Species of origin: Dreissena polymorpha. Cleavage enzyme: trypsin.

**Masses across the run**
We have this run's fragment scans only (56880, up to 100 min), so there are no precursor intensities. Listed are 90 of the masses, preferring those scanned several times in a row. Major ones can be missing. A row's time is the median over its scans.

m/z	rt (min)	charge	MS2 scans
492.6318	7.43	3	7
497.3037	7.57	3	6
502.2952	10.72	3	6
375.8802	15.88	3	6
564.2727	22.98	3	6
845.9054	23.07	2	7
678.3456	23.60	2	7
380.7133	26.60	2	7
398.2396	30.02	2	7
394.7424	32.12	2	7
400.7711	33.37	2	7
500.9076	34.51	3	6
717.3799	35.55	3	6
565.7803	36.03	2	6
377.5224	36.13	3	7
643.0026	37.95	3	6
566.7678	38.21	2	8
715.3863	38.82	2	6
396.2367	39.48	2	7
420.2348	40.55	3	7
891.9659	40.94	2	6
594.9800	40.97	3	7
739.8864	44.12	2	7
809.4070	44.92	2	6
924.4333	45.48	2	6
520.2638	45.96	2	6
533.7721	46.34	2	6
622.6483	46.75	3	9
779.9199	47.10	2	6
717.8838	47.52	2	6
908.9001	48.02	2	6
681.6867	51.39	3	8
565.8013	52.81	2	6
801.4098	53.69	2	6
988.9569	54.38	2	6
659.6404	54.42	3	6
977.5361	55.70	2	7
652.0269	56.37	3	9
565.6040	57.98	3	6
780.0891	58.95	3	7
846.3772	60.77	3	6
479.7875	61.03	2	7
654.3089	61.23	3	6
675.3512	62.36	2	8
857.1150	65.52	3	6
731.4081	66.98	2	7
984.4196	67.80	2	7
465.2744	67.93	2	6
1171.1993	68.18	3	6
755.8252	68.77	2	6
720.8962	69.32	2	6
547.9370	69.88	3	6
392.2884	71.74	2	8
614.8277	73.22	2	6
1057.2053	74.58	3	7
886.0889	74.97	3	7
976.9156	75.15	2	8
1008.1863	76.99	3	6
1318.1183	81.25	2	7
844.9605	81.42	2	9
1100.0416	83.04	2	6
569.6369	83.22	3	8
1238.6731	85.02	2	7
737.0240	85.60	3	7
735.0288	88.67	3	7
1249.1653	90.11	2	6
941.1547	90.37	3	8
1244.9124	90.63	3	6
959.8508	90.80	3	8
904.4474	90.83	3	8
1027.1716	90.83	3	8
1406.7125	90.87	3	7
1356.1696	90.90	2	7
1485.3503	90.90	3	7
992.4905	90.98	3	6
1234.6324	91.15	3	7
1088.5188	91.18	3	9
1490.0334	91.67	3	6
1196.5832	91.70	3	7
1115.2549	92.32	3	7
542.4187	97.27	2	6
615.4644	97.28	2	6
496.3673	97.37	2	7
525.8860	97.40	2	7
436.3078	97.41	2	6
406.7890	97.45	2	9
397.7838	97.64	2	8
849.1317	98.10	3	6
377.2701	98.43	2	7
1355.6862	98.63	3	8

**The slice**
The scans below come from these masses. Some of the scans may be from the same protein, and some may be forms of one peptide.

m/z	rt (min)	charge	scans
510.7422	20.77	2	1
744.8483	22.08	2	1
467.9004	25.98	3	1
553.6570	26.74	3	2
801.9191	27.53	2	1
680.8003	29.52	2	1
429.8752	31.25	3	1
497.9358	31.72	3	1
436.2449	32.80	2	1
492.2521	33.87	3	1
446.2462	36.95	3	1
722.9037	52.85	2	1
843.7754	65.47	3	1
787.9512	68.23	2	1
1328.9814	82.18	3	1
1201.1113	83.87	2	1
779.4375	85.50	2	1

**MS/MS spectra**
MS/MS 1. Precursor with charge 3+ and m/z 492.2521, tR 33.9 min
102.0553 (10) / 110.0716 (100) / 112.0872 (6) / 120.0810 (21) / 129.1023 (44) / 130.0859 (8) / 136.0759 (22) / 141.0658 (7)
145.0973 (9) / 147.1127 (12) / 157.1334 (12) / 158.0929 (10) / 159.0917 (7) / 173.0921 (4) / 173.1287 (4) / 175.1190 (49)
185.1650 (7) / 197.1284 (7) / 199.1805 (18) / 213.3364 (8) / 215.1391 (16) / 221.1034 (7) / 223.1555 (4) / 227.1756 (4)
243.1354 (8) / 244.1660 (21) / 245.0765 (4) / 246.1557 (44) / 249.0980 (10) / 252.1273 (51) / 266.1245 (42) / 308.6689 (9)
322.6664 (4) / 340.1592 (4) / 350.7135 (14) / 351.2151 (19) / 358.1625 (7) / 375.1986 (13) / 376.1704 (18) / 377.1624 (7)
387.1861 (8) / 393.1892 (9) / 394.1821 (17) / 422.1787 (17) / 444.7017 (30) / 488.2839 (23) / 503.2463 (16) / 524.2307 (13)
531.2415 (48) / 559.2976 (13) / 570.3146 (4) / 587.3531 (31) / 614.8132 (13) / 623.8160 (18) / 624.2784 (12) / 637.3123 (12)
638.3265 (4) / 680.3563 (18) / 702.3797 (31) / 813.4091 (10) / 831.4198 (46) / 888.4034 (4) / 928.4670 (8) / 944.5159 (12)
Fragment ions:
| m/z | ion |
|---|---|
| 175.1190 | y1 |
| 246.1557 | y2 |
| 375.1986 | y3 |
| 488.2839 | y4 |
| 587.3531 | y5 |
| 702.3797 | y6 |
| 831.4198 | y7 |
| 266.1245 | b2 |
| 394.1821 | b3 |
| 531.2415 | b4 |
| 322.6664 | b5²⁺ |
| 387.1861 | b6²⁺ |
| 888.4034 | b7 |
| 444.7017 | b7²⁺ |
| 158.0929 | y1-NH3 |
| 813.4091 | y7-H2O |
| 249.0980 | b2-NH3 |
| 376.1704 | b3-H2O |
| 503.2463 | a4 |
| 215.1391 | internal-IE-CO |
| 243.1354 | internal-IE |
| 245.0765 | internal-ED |
| 358.1625 | internal-IED |
| 102.0553 | E immonium |
| 110.0716 | H immonium |
| 112.0872 | R-NH3 immonium |
Candidates, best first:
1) HQQHIEDVLEAR (confident, 99%)

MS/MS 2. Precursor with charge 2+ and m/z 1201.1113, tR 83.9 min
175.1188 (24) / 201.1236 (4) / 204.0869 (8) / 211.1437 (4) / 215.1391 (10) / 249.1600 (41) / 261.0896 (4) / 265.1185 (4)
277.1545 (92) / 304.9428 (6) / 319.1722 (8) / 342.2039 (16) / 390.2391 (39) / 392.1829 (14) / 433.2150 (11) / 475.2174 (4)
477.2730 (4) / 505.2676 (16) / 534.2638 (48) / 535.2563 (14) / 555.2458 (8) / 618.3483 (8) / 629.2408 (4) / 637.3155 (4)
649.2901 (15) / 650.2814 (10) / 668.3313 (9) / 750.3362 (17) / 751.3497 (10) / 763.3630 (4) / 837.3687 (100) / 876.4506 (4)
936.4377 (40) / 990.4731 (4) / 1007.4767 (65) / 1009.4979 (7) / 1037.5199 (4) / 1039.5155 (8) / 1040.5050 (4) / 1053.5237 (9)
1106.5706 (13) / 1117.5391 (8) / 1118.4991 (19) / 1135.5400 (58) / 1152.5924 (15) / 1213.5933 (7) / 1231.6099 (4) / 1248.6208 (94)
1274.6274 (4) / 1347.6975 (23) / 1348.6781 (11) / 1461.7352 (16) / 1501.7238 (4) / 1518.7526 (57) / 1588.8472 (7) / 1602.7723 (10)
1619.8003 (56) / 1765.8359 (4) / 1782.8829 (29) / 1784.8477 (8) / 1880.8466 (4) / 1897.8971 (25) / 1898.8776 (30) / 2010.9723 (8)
Fragment ions:
| m/z | ion |
|---|---|
| 175.1188 | y1 |
| 319.1722 | y3 |
| 433.2150 | y4 |
| 534.2638 | y5 |
| 649.2901 | y6 |
| 750.3362 | y7 |
| 837.3687 | y8 |
| 936.4377 | y9 |
| 1007.4767 | y10 |
| 1135.5400 | y11 |
| 1248.6208 | y12 |
| 1347.6975 | y13 |
| 1461.7352 | y14 |
| 1518.7526 | y15 |
| 1619.8003 | y16 |
| 1897.8971 | y18 |
| 2010.9723 | y19 |
| 277.1545 | b2 |
| 390.2391 | b3 |
| 618.3483 | b5 |
| 1053.5237 | b9 |
| 1152.5924 | b10 |
| 1118.4991 | y11-NH3 |
| 1501.7238 | y15-NH3 |
| 1602.7723 | y16-NH3 |
| 1765.8359 | y17-NH3 |
| 1880.8466 | y18-NH3 |
| 249.1600 | a2 |
| 265.1185 | internal-YT |
| 342.2039 | internal-LLD |
| 392.1829 | internal-LDY |
| 505.2676 | internal-YLLD |
Candidates, best first:
1) IYLLDYTGNVLQAVSTDTNGSR via the M+1 peak (confident, 99%)

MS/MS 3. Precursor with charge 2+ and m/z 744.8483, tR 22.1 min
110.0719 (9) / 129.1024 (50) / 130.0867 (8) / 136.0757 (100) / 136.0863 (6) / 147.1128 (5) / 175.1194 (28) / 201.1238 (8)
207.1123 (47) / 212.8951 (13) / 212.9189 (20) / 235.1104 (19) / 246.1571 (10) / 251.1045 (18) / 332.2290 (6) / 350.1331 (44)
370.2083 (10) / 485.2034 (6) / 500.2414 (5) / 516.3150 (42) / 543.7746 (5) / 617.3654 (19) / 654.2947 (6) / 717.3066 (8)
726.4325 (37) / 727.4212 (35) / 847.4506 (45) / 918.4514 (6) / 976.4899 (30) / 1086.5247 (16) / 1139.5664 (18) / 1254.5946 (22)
Fragment ions:
| m/z | ion |
|---|---|
| 147.1128 | y1 |
| 332.2290 | y3 |
| 516.3150 | y5 |
| 617.3654 | y6 |
| 847.4506 | y8 |
| 976.4899 | y9 |
| 1139.5664 | y10 |
| 1254.5946 | y11 |
| 235.1104 | b2 |
| 350.1331 | b3 |
| 129.1024 | y1-H2O |
| 130.0867 | y1-NH3 |
| 207.1123 | a2 |
| 370.2083 | internal-PSGK |
| 136.0757 | Y immonium |
Candidates, best first:
1) YADYETETPSGKK (confident, 99%)

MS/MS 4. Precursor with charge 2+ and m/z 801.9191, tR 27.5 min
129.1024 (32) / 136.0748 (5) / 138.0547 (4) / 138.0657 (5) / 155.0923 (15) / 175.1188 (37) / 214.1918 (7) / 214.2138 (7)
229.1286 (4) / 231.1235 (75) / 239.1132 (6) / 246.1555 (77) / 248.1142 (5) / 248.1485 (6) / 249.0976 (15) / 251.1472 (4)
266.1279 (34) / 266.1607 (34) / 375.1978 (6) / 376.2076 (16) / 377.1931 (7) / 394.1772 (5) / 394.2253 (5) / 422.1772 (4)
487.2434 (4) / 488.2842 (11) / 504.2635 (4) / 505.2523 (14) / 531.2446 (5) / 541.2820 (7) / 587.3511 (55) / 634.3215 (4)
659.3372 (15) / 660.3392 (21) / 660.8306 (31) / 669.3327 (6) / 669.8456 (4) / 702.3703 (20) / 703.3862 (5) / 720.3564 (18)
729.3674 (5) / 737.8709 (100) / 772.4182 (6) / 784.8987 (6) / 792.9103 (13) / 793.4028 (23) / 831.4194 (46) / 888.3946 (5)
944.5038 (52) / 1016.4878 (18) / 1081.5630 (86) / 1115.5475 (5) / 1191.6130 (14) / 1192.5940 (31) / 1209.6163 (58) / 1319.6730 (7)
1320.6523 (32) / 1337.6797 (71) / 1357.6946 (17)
Compared with scan 1, this peptide measures about 128.09 Da heavier. Recurring here: that scan's y1, y2, y3, y4, y5, y6 and y7. Moved by the same mass: that scan's b4 to 659.3372 (b5 here), b7 to 1016.4878 (b8 here).
Fragment ions:
| m/z | ion |
|---|---|
| 175.1188 | y1 |
| 246.1555 | y2 |
| 375.1978 | y3 |
| 488.2842 | y4 |
| 587.3511 | y5 |
| 702.3703 | y6 |
| 831.4194 | y7 |
| 944.5038 | y8 |
| 1081.5630 | y9 |
| 541.2820 | y9²⁺ |
| 1209.6163 | y10 |
| 1337.6797 | y11 |
| 737.8709 | y12²⁺ |
| 266.1607 | b2 |
| 659.3372 | b5 |
| 772.4182 | b6 |
| 1016.4878 | b8 |
| 1115.5475 | b9 |
| 1357.6946 | b11 |
| 229.1286 | y2-NH3 |
| 1191.6130 | y10-H2O |
| 1192.5940 | y10-NH3 |
| 1319.6730 | y11-H2O |
| 1320.6523 | y11-NH3 |
| 660.3392 | y11-H2O²⁺ |
| 660.8306 | y11-NH3²⁺ |
| 729.3674 | y12-NH3²⁺ |
| 248.1485 | b2-H2O |
| 376.2076 | b3-H2O |
| 377.1931 | b3-NH3 |
| 504.2635 | b4-H2O |
| 505.2523 | b4-NH3 |
| 792.9103 | precursor-H2O²⁺ |
| 793.4028 | precursor-NH3²⁺ |
| 531.2446 | internal-HQQH |
Candidates, best first:
1) KHQQHIEDVLEAR (confident, 99%)

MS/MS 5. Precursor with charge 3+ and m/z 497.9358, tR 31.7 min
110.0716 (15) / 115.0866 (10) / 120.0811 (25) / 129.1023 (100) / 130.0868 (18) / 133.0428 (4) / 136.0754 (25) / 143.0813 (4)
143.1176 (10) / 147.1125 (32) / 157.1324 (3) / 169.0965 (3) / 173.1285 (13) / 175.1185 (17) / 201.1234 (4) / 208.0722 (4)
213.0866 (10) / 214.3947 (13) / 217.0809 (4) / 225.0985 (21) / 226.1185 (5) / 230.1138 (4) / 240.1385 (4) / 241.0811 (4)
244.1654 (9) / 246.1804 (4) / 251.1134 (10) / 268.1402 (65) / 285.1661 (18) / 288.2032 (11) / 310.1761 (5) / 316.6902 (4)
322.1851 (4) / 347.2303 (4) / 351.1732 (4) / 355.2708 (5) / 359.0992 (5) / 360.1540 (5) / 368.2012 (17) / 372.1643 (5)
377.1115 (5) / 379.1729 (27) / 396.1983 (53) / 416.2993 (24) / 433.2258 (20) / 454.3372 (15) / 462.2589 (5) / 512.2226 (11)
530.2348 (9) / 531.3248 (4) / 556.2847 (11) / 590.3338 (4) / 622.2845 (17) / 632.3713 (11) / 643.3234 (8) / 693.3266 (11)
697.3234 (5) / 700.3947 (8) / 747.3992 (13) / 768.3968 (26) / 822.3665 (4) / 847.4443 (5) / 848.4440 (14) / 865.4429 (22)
Fragment ions:
| m/z | ion |
|---|---|
| 147.1125 | y1 |
| 246.1804 | y2 |
| 347.2303 | y3 |
| 462.2589 | y4 |
| 622.2845 | y5 |
| 693.3266 | y6 |
| 822.3665 | y7 |
| 355.2708 | b3 |
| 454.3372 | b4 |
| 129.1023 | y1-H2O |
| 130.0868 | y1-NH3 |
| 133.0428 | C(cam) immonium |
Candidates, best first:
1) KLIVSQEAC(cam)DTVK via the M+1 peak (fairly confident, 90%)

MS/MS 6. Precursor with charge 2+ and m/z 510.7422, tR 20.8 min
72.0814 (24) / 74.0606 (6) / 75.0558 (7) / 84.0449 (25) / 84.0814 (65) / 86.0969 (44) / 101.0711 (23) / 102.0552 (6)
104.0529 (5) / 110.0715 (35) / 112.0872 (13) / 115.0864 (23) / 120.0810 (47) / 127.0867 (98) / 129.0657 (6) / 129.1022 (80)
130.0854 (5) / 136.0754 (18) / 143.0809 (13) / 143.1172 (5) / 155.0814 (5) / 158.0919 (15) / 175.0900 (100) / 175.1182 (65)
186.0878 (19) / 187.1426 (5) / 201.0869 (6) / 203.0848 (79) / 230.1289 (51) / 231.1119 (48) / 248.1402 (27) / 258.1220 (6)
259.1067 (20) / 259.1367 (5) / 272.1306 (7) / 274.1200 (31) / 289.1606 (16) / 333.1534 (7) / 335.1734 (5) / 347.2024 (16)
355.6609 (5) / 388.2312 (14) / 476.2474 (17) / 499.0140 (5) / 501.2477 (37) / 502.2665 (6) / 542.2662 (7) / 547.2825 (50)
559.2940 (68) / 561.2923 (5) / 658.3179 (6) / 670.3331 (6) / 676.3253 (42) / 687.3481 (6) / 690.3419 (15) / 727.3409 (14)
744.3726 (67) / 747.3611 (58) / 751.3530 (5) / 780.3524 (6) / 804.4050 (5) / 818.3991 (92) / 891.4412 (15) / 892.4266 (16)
Fragment ions:
| m/z | ion |
|---|---|
| 175.1182 | y1 |
| 347.2024 | y3 |
| 476.2474 | y4 |
| 547.2825 | y5 |
| 676.3253 | y6 |
| 747.3611 | y7 |
| 818.3991 | y8 |
| 203.0848 | b2 |
| 274.1200 | b3 |
| 158.0919 | y1-NH3 |
| 259.1367 | y2-NH3 |
| 658.3179 | y6-H2O |
| 175.0900 | a2 |
| 74.0606 | T immonium |
| 84.0449 | E-H2O immonium |
| 102.0552 | E immonium |
| 104.0529 | M immonium |
| 112.0872 | R-NH3 immonium |
Candidates, best first:
1) AMAAEAEATR (confident, 99%)

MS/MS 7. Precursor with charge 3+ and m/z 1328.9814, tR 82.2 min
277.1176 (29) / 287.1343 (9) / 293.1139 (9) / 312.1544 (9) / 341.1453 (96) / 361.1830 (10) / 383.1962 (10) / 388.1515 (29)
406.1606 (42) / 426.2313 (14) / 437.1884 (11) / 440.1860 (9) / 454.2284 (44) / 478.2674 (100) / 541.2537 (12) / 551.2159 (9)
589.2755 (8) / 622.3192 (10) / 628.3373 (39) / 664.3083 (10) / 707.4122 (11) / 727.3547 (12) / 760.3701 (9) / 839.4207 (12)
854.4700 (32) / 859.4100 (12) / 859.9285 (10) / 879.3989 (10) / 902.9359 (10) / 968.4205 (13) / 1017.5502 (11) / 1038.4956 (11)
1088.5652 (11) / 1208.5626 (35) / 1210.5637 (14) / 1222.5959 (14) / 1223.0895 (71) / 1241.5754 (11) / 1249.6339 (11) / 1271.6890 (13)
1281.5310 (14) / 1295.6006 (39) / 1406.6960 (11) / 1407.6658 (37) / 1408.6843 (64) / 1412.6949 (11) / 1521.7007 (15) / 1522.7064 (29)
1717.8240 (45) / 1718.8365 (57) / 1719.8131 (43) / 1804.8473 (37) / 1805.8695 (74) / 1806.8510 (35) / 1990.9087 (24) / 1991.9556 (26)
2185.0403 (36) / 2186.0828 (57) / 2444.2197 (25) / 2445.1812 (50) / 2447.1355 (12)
Fragment ions:
| m/z | ion |
|---|---|
| 478.2674 | y4 |
| 707.4122 | y6 |
| 854.4700 | y7 |
| 1017.5502 | y8 |
| 1088.5652 | y9 |
| 1406.6960 | y12 |
| 1521.7007 | y13 |
| 1717.8240 | y15 |
| 859.4100 | y15²⁺ |
| 1804.8473 | y16 |
| 902.9359 | y16²⁺ |
| 2444.2197 | y22 |
| 1222.5959 | y22²⁺ |
| 277.1176 | b2 |
| 406.1606 | b3 |
| 968.4205 | b8 |
| 1991.9556 | b17 |
| 388.1515 | b3-H2O |
| 551.2159 | b4-H2O |
| 664.3083 | b5-H2O |
| 879.3989 | b7-H2O |
| 1407.6658 | b12-H2O |
| 287.1343 | internal-SQA |
| 312.1544 | internal-PVD |
| 341.1453 | internal-PQD |
| 454.2284 | internal-IPQD |
| 1223.0895 | y22²⁺ isotope |
| 1522.7064 | y13 isotope |
| 1718.8365 | y15 isotope |
Candidates, best first:
1) EFEYLSQAQLDTIPQDISVSPVDASC(cam)AYFTKPFSK via the M+3 peak (leaning, 70%)
2) EFEYLSQAQLDTIPQ(deam)DISVSPVDASC(cam)AYFTKPFSK via the M+2 peak (doubtful, 10%)
3) EFEYLSQAQ(deam)LDTIPQDISVSPVDASC(cam)AYFTKPFSK via the M+2 peak (doubtful, 5%)
A deamidated peptide is hard to tell from a heavier isotope of the unmodified one.

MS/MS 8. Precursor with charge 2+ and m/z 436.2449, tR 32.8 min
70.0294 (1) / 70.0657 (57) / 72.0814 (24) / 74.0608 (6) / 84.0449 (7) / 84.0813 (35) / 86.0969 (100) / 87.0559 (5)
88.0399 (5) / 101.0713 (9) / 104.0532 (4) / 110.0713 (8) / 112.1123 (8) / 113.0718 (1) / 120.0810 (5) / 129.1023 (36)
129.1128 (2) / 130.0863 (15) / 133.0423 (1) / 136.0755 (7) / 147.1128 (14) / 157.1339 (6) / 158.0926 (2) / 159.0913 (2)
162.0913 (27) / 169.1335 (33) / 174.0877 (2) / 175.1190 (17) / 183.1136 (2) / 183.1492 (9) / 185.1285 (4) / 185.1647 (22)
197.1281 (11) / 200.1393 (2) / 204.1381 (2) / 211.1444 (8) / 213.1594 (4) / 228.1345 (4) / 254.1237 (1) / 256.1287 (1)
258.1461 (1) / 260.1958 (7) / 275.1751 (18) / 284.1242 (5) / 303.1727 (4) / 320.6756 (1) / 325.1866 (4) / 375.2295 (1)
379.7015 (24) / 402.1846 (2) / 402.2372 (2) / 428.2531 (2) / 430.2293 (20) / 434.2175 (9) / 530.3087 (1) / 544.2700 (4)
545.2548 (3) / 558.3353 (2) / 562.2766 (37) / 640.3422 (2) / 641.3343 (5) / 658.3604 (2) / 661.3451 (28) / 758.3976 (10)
Fragment ions:
| m/z | ion |
|---|---|
| 175.1190 | y1 |
| 434.2175 | y3 |
| 562.2766 | y4 |
| 661.3451 | y5 |
| 758.3976 | y6 |
| 379.7015 | y6²⁺ |
| 211.1444 | b2 |
| 158.0926 | y1-NH3 |
| 544.2700 | y4-H2O |
| 545.2548 | y4-NH3 |
| 183.1492 | a2 |
| 169.1335 | internal-PV-CO |
| 197.1281 | internal-PV |
| 200.1393 | internal-VQ-CO |
| 228.1345 | internal-VQ |
| 325.1866 | internal-PVQ |
| 70.0657 | P immonium |
| 72.0814 | V immonium |
| 84.0449 | Q-NH3 immonium |
| 86.0969 | L/I immonium |
| 101.0713 | Q immonium |
| 104.0532 | M immonium |
| 129.1128 | R immonium |
Candidates, best first:
1) LPVQMQR (confident, 99%)

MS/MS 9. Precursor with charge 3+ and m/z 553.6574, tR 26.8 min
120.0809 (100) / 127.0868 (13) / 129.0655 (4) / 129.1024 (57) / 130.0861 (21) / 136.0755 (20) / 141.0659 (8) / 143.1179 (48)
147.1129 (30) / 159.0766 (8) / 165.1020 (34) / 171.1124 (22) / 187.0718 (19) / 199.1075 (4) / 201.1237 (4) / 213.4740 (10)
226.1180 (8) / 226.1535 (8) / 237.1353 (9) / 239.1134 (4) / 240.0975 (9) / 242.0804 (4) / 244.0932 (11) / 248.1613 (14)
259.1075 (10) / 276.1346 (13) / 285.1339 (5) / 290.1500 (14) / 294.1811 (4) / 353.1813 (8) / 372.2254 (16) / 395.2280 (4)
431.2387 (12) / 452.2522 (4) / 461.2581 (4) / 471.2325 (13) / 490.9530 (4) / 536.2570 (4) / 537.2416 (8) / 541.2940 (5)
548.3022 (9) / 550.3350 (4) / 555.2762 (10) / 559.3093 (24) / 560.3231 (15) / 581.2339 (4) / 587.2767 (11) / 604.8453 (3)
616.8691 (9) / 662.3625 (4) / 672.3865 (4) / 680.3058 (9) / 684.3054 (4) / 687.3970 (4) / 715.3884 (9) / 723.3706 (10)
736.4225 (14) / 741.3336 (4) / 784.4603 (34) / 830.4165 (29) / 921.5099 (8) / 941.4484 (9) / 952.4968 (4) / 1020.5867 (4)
Fragment ions:
| m/z | ion |
|---|---|
| 147.1129 | y1 |
| 559.3093 | y5 |
| 687.3970 | y6 |
| 784.4603 | y7 |
| 921.5099 | y8 |
| 461.2581 | y8²⁺ |
| 1020.5867 | y9 |
| 560.3231 | y10²⁺ |
| 616.8691 | y11²⁺ |
| 171.1124 | b2 |
| 129.1024 | y1-H2O |
| 130.0861 | y1-NH3 |
| 541.2940 | y5-H2O |
| 452.2522 | y8-H2O²⁺ |
| 672.3865 | y12-NH3²⁺ |
| 736.4225 | y13-NH3²⁺ |
| 143.1179 | a2 |
Candidates, best first:
1) AVQQIVVHPKPVSEK (confident, 99%)

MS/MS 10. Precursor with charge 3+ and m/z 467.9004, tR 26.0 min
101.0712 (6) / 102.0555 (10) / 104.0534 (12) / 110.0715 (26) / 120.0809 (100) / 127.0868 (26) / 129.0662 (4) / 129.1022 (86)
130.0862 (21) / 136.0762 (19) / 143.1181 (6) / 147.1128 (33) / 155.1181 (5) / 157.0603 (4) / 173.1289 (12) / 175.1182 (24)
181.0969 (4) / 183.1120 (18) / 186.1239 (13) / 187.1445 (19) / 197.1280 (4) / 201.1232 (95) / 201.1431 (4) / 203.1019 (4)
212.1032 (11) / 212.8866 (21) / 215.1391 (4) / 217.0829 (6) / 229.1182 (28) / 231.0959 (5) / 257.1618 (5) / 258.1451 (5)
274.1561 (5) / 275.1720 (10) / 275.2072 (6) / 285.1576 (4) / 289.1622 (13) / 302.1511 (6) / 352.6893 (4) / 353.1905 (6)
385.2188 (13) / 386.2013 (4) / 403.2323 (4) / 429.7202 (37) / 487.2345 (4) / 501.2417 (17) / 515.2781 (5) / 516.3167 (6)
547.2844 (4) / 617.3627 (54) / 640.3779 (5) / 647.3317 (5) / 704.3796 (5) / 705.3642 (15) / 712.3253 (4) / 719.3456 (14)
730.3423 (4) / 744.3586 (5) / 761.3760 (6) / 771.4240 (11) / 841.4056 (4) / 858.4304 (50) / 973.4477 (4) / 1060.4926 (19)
Fragment ions:
| m/z | ion |
|---|---|
| 147.1128 | y1 |
| 275.2072 | y2 |
| 647.3317 | y5 |
| 761.3760 | y6 |
| 858.4304 | y7 |
| 429.7202 | y7²⁺ |
| 973.4477 | y8 |
| 487.2345 | y8²⁺ |
| 1060.4926 | y9 |
| 229.1182 | b2 |
| 129.1022 | y1-H2O |
| 130.0862 | y1-NH3 |
| 515.2781 | y4-H2O |
| 258.1451 | y4-H2O²⁺ |
| 744.3586 | y6-NH3 |
| 841.4056 | y7-NH3 |
| 201.1232 | a2 |
| 712.3253 | internal-PNNEEK |
| 102.0555 | E immonium |
Candidates, best first:
1) IDISDPNNEEKK (confident, 99%)

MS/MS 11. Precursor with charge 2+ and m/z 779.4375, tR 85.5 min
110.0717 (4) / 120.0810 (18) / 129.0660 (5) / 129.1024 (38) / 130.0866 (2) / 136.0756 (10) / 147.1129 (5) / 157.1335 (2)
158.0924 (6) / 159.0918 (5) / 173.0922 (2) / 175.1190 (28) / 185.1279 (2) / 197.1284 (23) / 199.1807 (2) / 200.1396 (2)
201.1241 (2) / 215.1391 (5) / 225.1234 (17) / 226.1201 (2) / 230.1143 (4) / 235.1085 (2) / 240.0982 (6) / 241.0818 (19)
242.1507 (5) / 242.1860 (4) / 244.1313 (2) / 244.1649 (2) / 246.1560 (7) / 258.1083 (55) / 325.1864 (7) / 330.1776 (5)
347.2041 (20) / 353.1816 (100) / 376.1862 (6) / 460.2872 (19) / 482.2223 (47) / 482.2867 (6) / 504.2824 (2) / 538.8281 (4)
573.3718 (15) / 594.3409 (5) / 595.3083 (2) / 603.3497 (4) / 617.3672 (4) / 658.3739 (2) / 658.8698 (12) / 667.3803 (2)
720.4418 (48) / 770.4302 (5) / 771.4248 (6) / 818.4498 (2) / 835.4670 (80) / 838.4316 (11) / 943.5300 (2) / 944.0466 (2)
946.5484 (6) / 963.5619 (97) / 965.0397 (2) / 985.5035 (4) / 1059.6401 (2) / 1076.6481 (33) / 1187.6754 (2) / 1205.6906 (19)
Fragment ions:
| m/z | ion |
|---|---|
| 175.1190 | y1 |
| 246.1560 | y2 |
| 347.2041 | y3 |
| 460.2872 | y4 |
| 573.3718 | y5 |
| 720.4418 | y6 |
| 835.4670 | y7 |
| 963.5619 | y8 |
| 482.2867 | y8²⁺ |
| 1076.6481 | y9 |
| 538.8281 | y9²⁺ |
| 1205.6906 | y10 |
| 603.3497 | y10²⁺ |
| 667.3803 | y11²⁺ |
| 225.1234 | b2 |
| 353.1816 | b3 |
| 482.2223 | b4 |
| 595.3083 | b5 |
| 838.4316 | b7 |
| 985.5035 | b8 |
| 158.0924 | y1-NH3 |
| 330.1776 | y3-NH3 |
| 1187.6754 | y10-H2O |
| 594.3409 | y10-H2O²⁺ |
| 658.3739 | y11-H2O²⁺ |
| 658.8698 | y11-NH3²⁺ |
| 197.1284 | a2 |
| 325.1864 | a3 |
| 770.4302 | precursor-H2O²⁺ |
| 173.0922 | internal-TA |
| 215.1391 | internal-LT |
| 230.1143 | internal-QE-CO |
| 240.0982 | internal-QE-H2O |
| 242.1507 | internal-IQ |
| 242.1860 | internal-IK |
| 244.1313 | internal-KD |
| 258.1083 | internal-QE |
| 376.1862 | internal-DFL |
| 504.2824 | internal-IKDF |
| 120.0810 | F immonium |
Candidates, best first:
1) (pyro)-QIQEIKDFLLTAR (confident, 99%)

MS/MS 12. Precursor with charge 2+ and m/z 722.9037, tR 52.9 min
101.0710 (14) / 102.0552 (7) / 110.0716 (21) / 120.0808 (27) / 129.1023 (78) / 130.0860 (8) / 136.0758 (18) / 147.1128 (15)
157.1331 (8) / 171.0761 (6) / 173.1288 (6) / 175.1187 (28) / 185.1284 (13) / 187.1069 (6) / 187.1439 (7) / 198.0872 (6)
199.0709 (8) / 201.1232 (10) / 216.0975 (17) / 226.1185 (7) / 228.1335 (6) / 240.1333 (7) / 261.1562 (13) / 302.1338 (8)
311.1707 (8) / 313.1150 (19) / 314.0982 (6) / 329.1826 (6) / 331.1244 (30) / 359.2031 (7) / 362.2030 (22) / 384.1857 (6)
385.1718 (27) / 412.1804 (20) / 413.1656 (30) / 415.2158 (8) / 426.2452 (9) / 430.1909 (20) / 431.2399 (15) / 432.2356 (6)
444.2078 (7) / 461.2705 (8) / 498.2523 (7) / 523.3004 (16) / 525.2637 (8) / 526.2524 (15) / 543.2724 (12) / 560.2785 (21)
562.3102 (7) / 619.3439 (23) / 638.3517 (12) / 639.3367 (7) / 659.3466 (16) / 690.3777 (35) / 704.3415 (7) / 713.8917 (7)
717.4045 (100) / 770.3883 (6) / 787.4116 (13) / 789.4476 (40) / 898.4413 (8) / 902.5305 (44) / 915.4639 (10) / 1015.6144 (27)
Fragment ions:
| m/z | ion |
|---|---|
| 147.1128 | y1 |
| 261.1562 | y2 |
| 362.2030 | y3 |
| 461.2705 | y4 |
| 619.3439 | y6 |
| 690.3777 | y7 |
| 789.4476 | y8 |
| 902.5305 | y9 |
| 1015.6144 | y10 |
| 216.0975 | b2 |
| 331.1244 | b3 |
| 430.1909 | b4 |
| 543.2724 | b5 |
| 129.1023 | y1-H2O |
| 130.0860 | y1-NH3 |
| 198.0872 | b2-H2O |
| 199.0709 | b2-NH3 |
| 313.1150 | b3-H2O |
| 314.0982 | b3-NH3 |
| 412.1804 | b4-H2O |
| 413.1656 | b4-NH3 |
| 525.2637 | b5-H2O |
| 526.2524 | b5-NH3 |
| 638.3517 | b6-H2O |
| 639.3367 | b6-NH3 |
| 101.0710 | a1 |
| 713.8917 | precursor-H2O²⁺ |
| 173.1288 | internal-TV-CO |
| 201.1232 | internal-TV |
| 228.1335 | internal-VAG |
| 302.1338 | internal-SDV |
| 329.1826 | internal-VAGT |
| 415.2158 | internal-SDVI |
Candidates, best first:
1) QSDVIIVAGTVTNK (confident, 99%)

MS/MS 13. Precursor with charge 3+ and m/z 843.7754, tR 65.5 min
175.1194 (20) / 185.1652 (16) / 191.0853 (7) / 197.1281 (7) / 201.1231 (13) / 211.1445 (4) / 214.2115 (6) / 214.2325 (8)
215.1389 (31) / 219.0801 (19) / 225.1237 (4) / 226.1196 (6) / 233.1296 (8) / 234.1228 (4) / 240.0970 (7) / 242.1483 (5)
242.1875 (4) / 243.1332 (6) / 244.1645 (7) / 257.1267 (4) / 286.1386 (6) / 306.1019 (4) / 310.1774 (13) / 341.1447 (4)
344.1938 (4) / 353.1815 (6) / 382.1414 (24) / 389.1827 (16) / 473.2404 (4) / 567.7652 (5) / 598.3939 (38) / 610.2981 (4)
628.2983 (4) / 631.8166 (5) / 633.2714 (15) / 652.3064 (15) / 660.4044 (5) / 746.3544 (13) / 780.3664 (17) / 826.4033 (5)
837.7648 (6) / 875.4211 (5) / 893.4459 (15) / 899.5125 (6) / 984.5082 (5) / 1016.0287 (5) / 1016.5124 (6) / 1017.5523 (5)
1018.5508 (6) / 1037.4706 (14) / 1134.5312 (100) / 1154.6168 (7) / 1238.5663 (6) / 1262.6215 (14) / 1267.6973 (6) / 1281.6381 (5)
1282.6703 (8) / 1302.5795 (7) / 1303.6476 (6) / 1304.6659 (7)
Fragment ions:
| m/z | ion |
|---|---|
| 310.1774 | y2 |
| 473.2404 | y3 |
| 633.2714 | y4 |
| 746.3544 | y5 |
| 1037.4706 | y7 |
| 1134.5312 | y8 |
| 567.7652 | y8²⁺ |
| 1262.6215 | y9 |
| 631.8166 | y9²⁺ |
| 1016.0287 | y16²⁺ |
| 243.1332 | b2 |
| 628.2983 | b5 |
| 984.5082 | b8 |
| 1154.6168 | b10 |
| 1267.6973 | b11 |
| 225.1237 | b2-H2O |
| 353.1815 | b3-H2O |
| 215.1389 | a2 |
| 837.7648 | precursor-H2O³⁺ |
| 242.1483 | internal-LQ |
| 242.1875 | internal-KL |
| 257.1267 | internal-QQ |
| 286.1386 | internal-LDG |
| 389.1827 | internal-PYQ |
Candidates, best first:
1) ELQQEKLDGLIKPYQLC(cam)YYK (confident, 99%)

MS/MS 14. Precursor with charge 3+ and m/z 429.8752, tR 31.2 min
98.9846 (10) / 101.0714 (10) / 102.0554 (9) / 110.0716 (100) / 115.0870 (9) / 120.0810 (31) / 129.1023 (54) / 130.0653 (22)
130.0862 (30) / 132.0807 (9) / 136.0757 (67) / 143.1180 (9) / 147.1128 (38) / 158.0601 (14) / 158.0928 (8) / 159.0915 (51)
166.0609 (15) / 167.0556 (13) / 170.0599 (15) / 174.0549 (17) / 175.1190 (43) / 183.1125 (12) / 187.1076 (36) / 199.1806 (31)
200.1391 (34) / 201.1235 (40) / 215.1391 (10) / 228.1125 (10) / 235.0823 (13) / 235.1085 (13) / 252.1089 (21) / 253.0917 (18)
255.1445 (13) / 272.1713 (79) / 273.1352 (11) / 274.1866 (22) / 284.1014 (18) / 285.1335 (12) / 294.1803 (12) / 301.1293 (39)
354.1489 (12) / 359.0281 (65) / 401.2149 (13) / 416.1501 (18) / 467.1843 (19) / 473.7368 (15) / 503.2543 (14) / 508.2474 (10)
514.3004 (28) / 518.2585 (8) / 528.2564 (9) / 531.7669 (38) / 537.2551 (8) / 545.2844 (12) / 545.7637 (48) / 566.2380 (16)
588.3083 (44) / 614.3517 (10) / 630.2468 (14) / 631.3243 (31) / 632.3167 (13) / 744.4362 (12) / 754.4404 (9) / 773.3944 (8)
Fragment ions:
| m/z | ion |
|---|---|
| 147.1128 | y1 |
| 294.1803 | y2 |
| 545.2844 | y4 |
| 773.3944 | y6 |
| 301.1293 | b2 |
| 416.1501 | b3 |
| 630.2468 | b5 |
| 129.1023 | y1-H2O |
| 130.0862 | y1-NH3 |
| 528.2564 | y4-NH3 |
| 273.1352 | a2 |
| 110.0716 | H immonium |
| 120.0810 | F immonium |
| 136.0757 | Y immonium |
Candidates, best first:
1) YHDVDINHFK (confident, 99%)

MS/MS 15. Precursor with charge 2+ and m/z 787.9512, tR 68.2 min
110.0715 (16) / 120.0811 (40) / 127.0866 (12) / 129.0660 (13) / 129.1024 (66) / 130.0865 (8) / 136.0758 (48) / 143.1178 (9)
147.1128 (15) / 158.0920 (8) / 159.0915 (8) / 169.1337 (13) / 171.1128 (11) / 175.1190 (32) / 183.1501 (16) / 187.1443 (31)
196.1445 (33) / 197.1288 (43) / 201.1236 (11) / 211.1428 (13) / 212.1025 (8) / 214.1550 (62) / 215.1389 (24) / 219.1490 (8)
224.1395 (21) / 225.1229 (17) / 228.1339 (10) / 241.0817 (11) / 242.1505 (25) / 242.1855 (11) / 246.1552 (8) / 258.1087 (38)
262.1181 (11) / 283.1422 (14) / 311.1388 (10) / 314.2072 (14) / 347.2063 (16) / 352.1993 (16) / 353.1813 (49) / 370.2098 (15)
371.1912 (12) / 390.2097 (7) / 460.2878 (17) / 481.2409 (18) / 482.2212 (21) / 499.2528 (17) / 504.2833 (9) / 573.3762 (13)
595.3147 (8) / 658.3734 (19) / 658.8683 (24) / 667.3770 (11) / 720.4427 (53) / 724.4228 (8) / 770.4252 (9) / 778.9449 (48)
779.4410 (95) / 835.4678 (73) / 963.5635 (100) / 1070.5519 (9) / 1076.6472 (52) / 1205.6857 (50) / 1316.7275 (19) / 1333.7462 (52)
Relative to scan 11, the neutral mass is about 17.03 Da heavier. Recurring here: that scan's y4, y5, y6, y7, y8, y9, y10 and y11²⁺. Shifted by that mass: that scan's b2 to 242.1505, b3 to 370.2098, b4 to 499.2528.
Fragment ions:
| m/z | ion |
|---|---|
| 175.1190 | y1 |
| 246.1552 | y2 |
| 347.2063 | y3 |
| 460.2878 | y4 |
| 573.3762 | y5 |
| 720.4427 | y6 |
| 835.4678 | y7 |
| 963.5635 | y8 |
| 1076.6472 | y9 |
| 1205.6857 | y10 |
| 1333.7462 | y11 |
| 667.3770 | y11²⁺ |
| 242.1505 | b2 |
| 370.2098 | b3 |
| 499.2528 | b4 |
| 158.0920 | y1-NH3 |
| 1316.7275 | y11-NH3 |
| 658.3734 | y11-H2O²⁺ |
| 658.8683 | y11-NH3²⁺ |
| 224.1395 | b2-H2O |
| 225.1229 | b2-NH3 |
| 352.1993 | b3-H2O |
| 353.1813 | b3-NH3 |
| 481.2409 | b4-H2O |
| 482.2212 | b4-NH3 |
| 595.3147 | b5-NH3 |
| 214.1550 | a2 |
| 778.9449 | precursor-H2O²⁺ |
| 779.4410 | precursor-NH3²⁺ |
| 187.1443 | internal-LT-CO |
| 197.1288 | internal-LT-H2O |
| 215.1389 | internal-LT |
| 242.1855 | internal-IK |
| 258.1087 | internal-QE |
| 371.1912 | internal-IQE |
| 504.2833 | internal-IKDF |
| 120.0811 | F immonium |
Candidates, best first:
1) QIQEIKDFLLTAR (confident, 99%)

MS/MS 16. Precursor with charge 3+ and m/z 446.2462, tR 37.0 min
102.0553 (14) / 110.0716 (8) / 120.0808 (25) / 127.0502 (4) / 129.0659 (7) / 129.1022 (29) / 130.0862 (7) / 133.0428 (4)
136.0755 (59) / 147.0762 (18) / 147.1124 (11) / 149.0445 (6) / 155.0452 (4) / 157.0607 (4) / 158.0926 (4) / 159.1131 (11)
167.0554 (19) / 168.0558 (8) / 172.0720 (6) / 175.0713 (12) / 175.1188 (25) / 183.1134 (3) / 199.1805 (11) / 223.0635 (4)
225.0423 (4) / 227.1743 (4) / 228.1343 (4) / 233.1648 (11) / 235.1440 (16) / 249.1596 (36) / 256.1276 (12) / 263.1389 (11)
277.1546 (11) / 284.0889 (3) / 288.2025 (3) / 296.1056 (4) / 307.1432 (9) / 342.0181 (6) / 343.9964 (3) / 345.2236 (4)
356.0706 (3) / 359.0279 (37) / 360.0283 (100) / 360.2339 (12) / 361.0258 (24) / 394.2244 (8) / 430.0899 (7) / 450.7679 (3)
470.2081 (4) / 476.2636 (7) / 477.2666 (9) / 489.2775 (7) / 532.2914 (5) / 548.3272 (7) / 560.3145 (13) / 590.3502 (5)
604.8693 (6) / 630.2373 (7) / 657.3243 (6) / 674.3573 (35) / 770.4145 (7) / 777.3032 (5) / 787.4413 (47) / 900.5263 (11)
Fragment ions:
| m/z | ion |
|---|---|
| 175.1188 | y1 |
| 360.2339 | y3 |
| 489.2775 | y4 |
| 560.3145 | y5 |
| 674.3573 | y6 |
| 787.4413 | y7 |
| 394.2244 | y7²⁺ |
| 900.5263 | y8 |
| 450.7679 | y8²⁺ |
| 175.0713 | b2 |
| 158.0926 | y1-NH3 |
| 657.3243 | y6-NH3 |
| 770.4145 | y7-NH3 |
| 157.0607 | b2-H2O |
| 256.1276 | b3-H2O |
| 147.0762 | a2 |
| 102.0553 | E immonium |
| 136.0755 | Y immonium |
Candidates, best first:
1) SSVYILNAEGKR (confident, 99%)

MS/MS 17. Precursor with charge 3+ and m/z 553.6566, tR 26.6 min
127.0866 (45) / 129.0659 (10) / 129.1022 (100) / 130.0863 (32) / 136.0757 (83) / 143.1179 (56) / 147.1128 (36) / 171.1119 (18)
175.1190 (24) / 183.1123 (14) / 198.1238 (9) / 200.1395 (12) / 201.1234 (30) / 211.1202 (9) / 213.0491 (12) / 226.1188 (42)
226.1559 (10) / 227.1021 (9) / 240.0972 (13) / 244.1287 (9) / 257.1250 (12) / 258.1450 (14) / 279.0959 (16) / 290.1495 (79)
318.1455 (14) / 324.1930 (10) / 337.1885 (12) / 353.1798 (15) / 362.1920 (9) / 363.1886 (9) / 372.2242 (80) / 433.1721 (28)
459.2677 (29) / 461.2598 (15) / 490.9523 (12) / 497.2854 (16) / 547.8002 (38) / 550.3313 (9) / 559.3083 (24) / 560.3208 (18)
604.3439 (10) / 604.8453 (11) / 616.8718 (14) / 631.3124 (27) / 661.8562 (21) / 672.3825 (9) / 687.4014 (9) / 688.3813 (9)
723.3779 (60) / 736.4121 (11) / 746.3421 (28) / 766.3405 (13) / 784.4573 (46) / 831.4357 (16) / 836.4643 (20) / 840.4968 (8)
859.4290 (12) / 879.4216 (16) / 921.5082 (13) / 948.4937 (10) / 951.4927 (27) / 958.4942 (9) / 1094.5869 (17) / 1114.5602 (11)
Same precursor as scan 9 and at about the same time. Recurring here: that scan's y1, y5, y6, y7, y8, y8²⁺, y10²⁺ and y11²⁺.
Fragment ions:
| m/z | ion |
|---|---|
| 147.1128 | y1 |
| 363.1886 | y3 |
| 559.3083 | y5 |
| 687.4014 | y6 |
| 784.4573 | y7 |
| 921.5082 | y8 |
| 461.2598 | y8²⁺ |
| 560.3208 | y10²⁺ |
| 616.8718 | y11²⁺ |
| 171.1119 | b2 |
| 129.1022 | y1-H2O |
| 130.0863 | y1-NH3 |
| 258.1450 | y2-H2O |
| 672.3825 | y12-NH3²⁺ |
| 736.4121 | y13-NH3²⁺ |
| 143.1179 | a2 |
Candidates, best first:
1) AVQQIVVHPKPVSEK (confident, 99%)

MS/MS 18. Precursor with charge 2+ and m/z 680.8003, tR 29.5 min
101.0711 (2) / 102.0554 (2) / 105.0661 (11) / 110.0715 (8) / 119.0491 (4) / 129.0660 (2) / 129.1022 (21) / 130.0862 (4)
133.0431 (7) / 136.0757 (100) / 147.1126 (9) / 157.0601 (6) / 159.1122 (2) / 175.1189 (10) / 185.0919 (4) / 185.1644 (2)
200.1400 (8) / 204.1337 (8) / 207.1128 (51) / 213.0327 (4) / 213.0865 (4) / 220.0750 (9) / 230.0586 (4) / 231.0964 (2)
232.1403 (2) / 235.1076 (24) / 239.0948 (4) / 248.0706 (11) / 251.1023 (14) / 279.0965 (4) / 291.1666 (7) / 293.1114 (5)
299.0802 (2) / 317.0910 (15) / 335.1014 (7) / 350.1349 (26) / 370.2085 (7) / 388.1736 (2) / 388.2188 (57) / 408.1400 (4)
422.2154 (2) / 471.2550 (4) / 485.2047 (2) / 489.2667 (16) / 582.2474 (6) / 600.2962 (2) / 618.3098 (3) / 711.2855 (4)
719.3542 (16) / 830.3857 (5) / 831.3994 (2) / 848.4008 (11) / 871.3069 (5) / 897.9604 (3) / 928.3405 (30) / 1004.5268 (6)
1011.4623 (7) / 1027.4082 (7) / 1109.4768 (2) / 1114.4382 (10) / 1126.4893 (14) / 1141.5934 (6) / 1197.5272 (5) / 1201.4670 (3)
Compared with scan 3, the neutral mass is about 128.10 Da lighter. Recurring here: scan 3's b2, b3 and y1. Shifted by that mass: scan 3's y3 to 204.1337 (y2 here), y5 to 388.2188 (y4 here), y6 to 489.2667 (y5 here), y8 to 719.3542 (y7 here), y9 to 848.4008 (y8 here).
Fragment ions:
| m/z | ion |
|---|---|
| 147.1126 | y1 |
| 204.1337 | y2 |
| 291.1666 | y3 |
| 388.2188 | y4 |
| 489.2667 | y5 |
| 618.3098 | y6 |
| 719.3542 | y7 |
| 848.4008 | y8 |
| 1011.4623 | y9 |
| 1126.4893 | y10 |
| 1197.5272 | y11 |
| 235.1076 | b2 |
| 350.1349 | b3 |
| 129.1022 | y1-H2O |
| 130.0862 | y1-NH3 |
| 370.2085 | y4-H2O |
| 471.2550 | y5-H2O |
| 600.2962 | y6-H2O |
| 830.3857 | y8-H2O |
| 207.1128 | a2 |
| 185.0919 | internal-PS |
| 213.0865 | internal-ET-H2O |
| 231.0964 | internal-ET |
| 251.1023 | internal-DY-CO |
| 279.0965 | internal-DY |
| 293.1114 | internal-YE |
| 408.1400 | internal-DYE |
| 102.0554 | E immonium |
| 136.0757 | Y immonium |
Candidates, best first:
1) YADYETETPSGK (confident, 99%)

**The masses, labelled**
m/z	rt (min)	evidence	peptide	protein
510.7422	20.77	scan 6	AMAAEAEATR	Band 7 domain-containing protein (A0A9D4IYL5)
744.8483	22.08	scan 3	YADYETETPSGKK	Uncharacterized protein (A0A9D4GY80)
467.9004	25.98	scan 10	IDISDPNNEEKK	Uncharacterized protein (A0A9D4N6X1)
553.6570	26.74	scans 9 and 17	AVQQIVVHPKPVSEK	Uncharacterized protein (A0A9D4GY80)
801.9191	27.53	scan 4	KHQQHIEDVLEAR	Uncharacterized protein (A0A9D4N6X1)
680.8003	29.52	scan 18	YADYETETPSGK	Uncharacterized protein (A0A9D4GY80)
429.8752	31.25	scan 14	YHDVDINHFK	Uncharacterized protein (A0A9D4GY80)
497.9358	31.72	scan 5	KLIVSQEAC(cam)DTVK via the M+1 peak	Uncharacterized protein (A0A9D4GY80)
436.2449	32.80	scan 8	LPVQMQR	Band 7 domain-containing protein (A0A9D4IYL5)
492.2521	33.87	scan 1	HQQHIEDVLEAR	Uncharacterized protein (A0A9D4N6X1)
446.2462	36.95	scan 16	SSVYILNAEGKR	Uncharacterized protein (A0A9D4GY80)
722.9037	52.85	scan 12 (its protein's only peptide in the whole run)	QSDVIIVAGTVTNK	NADH:ubiquinone oxidoreductase-like 20kDa subunit domain-containing protein (A0A9D4QJS1) (rests on one peptide)
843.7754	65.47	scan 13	ELQQEKLDGLIKPYQLC(cam)YYK	Uncharacterized protein (A0A9D4GY80)
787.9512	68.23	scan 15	QIQEIKDFLLTAR	Large ribosomal subunit protein eL38 (A0A9D4RLS2)
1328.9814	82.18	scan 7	EFEYLSQAQLDTIPQDISVSPVDASC(cam)AYFTKPFSK via the M+3 peak (uncertain)	Uncharacterized protein (A0A9D4GY80)
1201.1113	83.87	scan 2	IYLLDYTGNVLQAVSTDTNGSR via the M+1 peak	Uncharacterized protein (A0A9D4GY80)
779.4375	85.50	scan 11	(pyro)-QIQEIKDFLLTAR	Large ribosomal subunit protein eL38 (A0A9D4RLS2)

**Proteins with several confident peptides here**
- Scans 1, 4 and 10: 3 peptides of Uncharacterized protein (DPMN_013181, A0A9D4N6X1). These scans cover residues 3-15 and 22-33 of its 618 residues.
- Scans 2, 3, 5, 7, 9, 13, 14, 16, 17 and 18: 9 peptides of Uncharacterized protein (DPMN_125413, A0A9D4GY80). These scans cover residues 263-275, 506-540, 584-615, 686-697, 706-725, 731-743 and 837-851 of its 1196 residues.
- Scans 6 and 8: 2 peptides of Band 7 domain-containing protein (DPMN_145224, A0A9D4IYL5). These scans cover residues 190-206 of its 273 residues.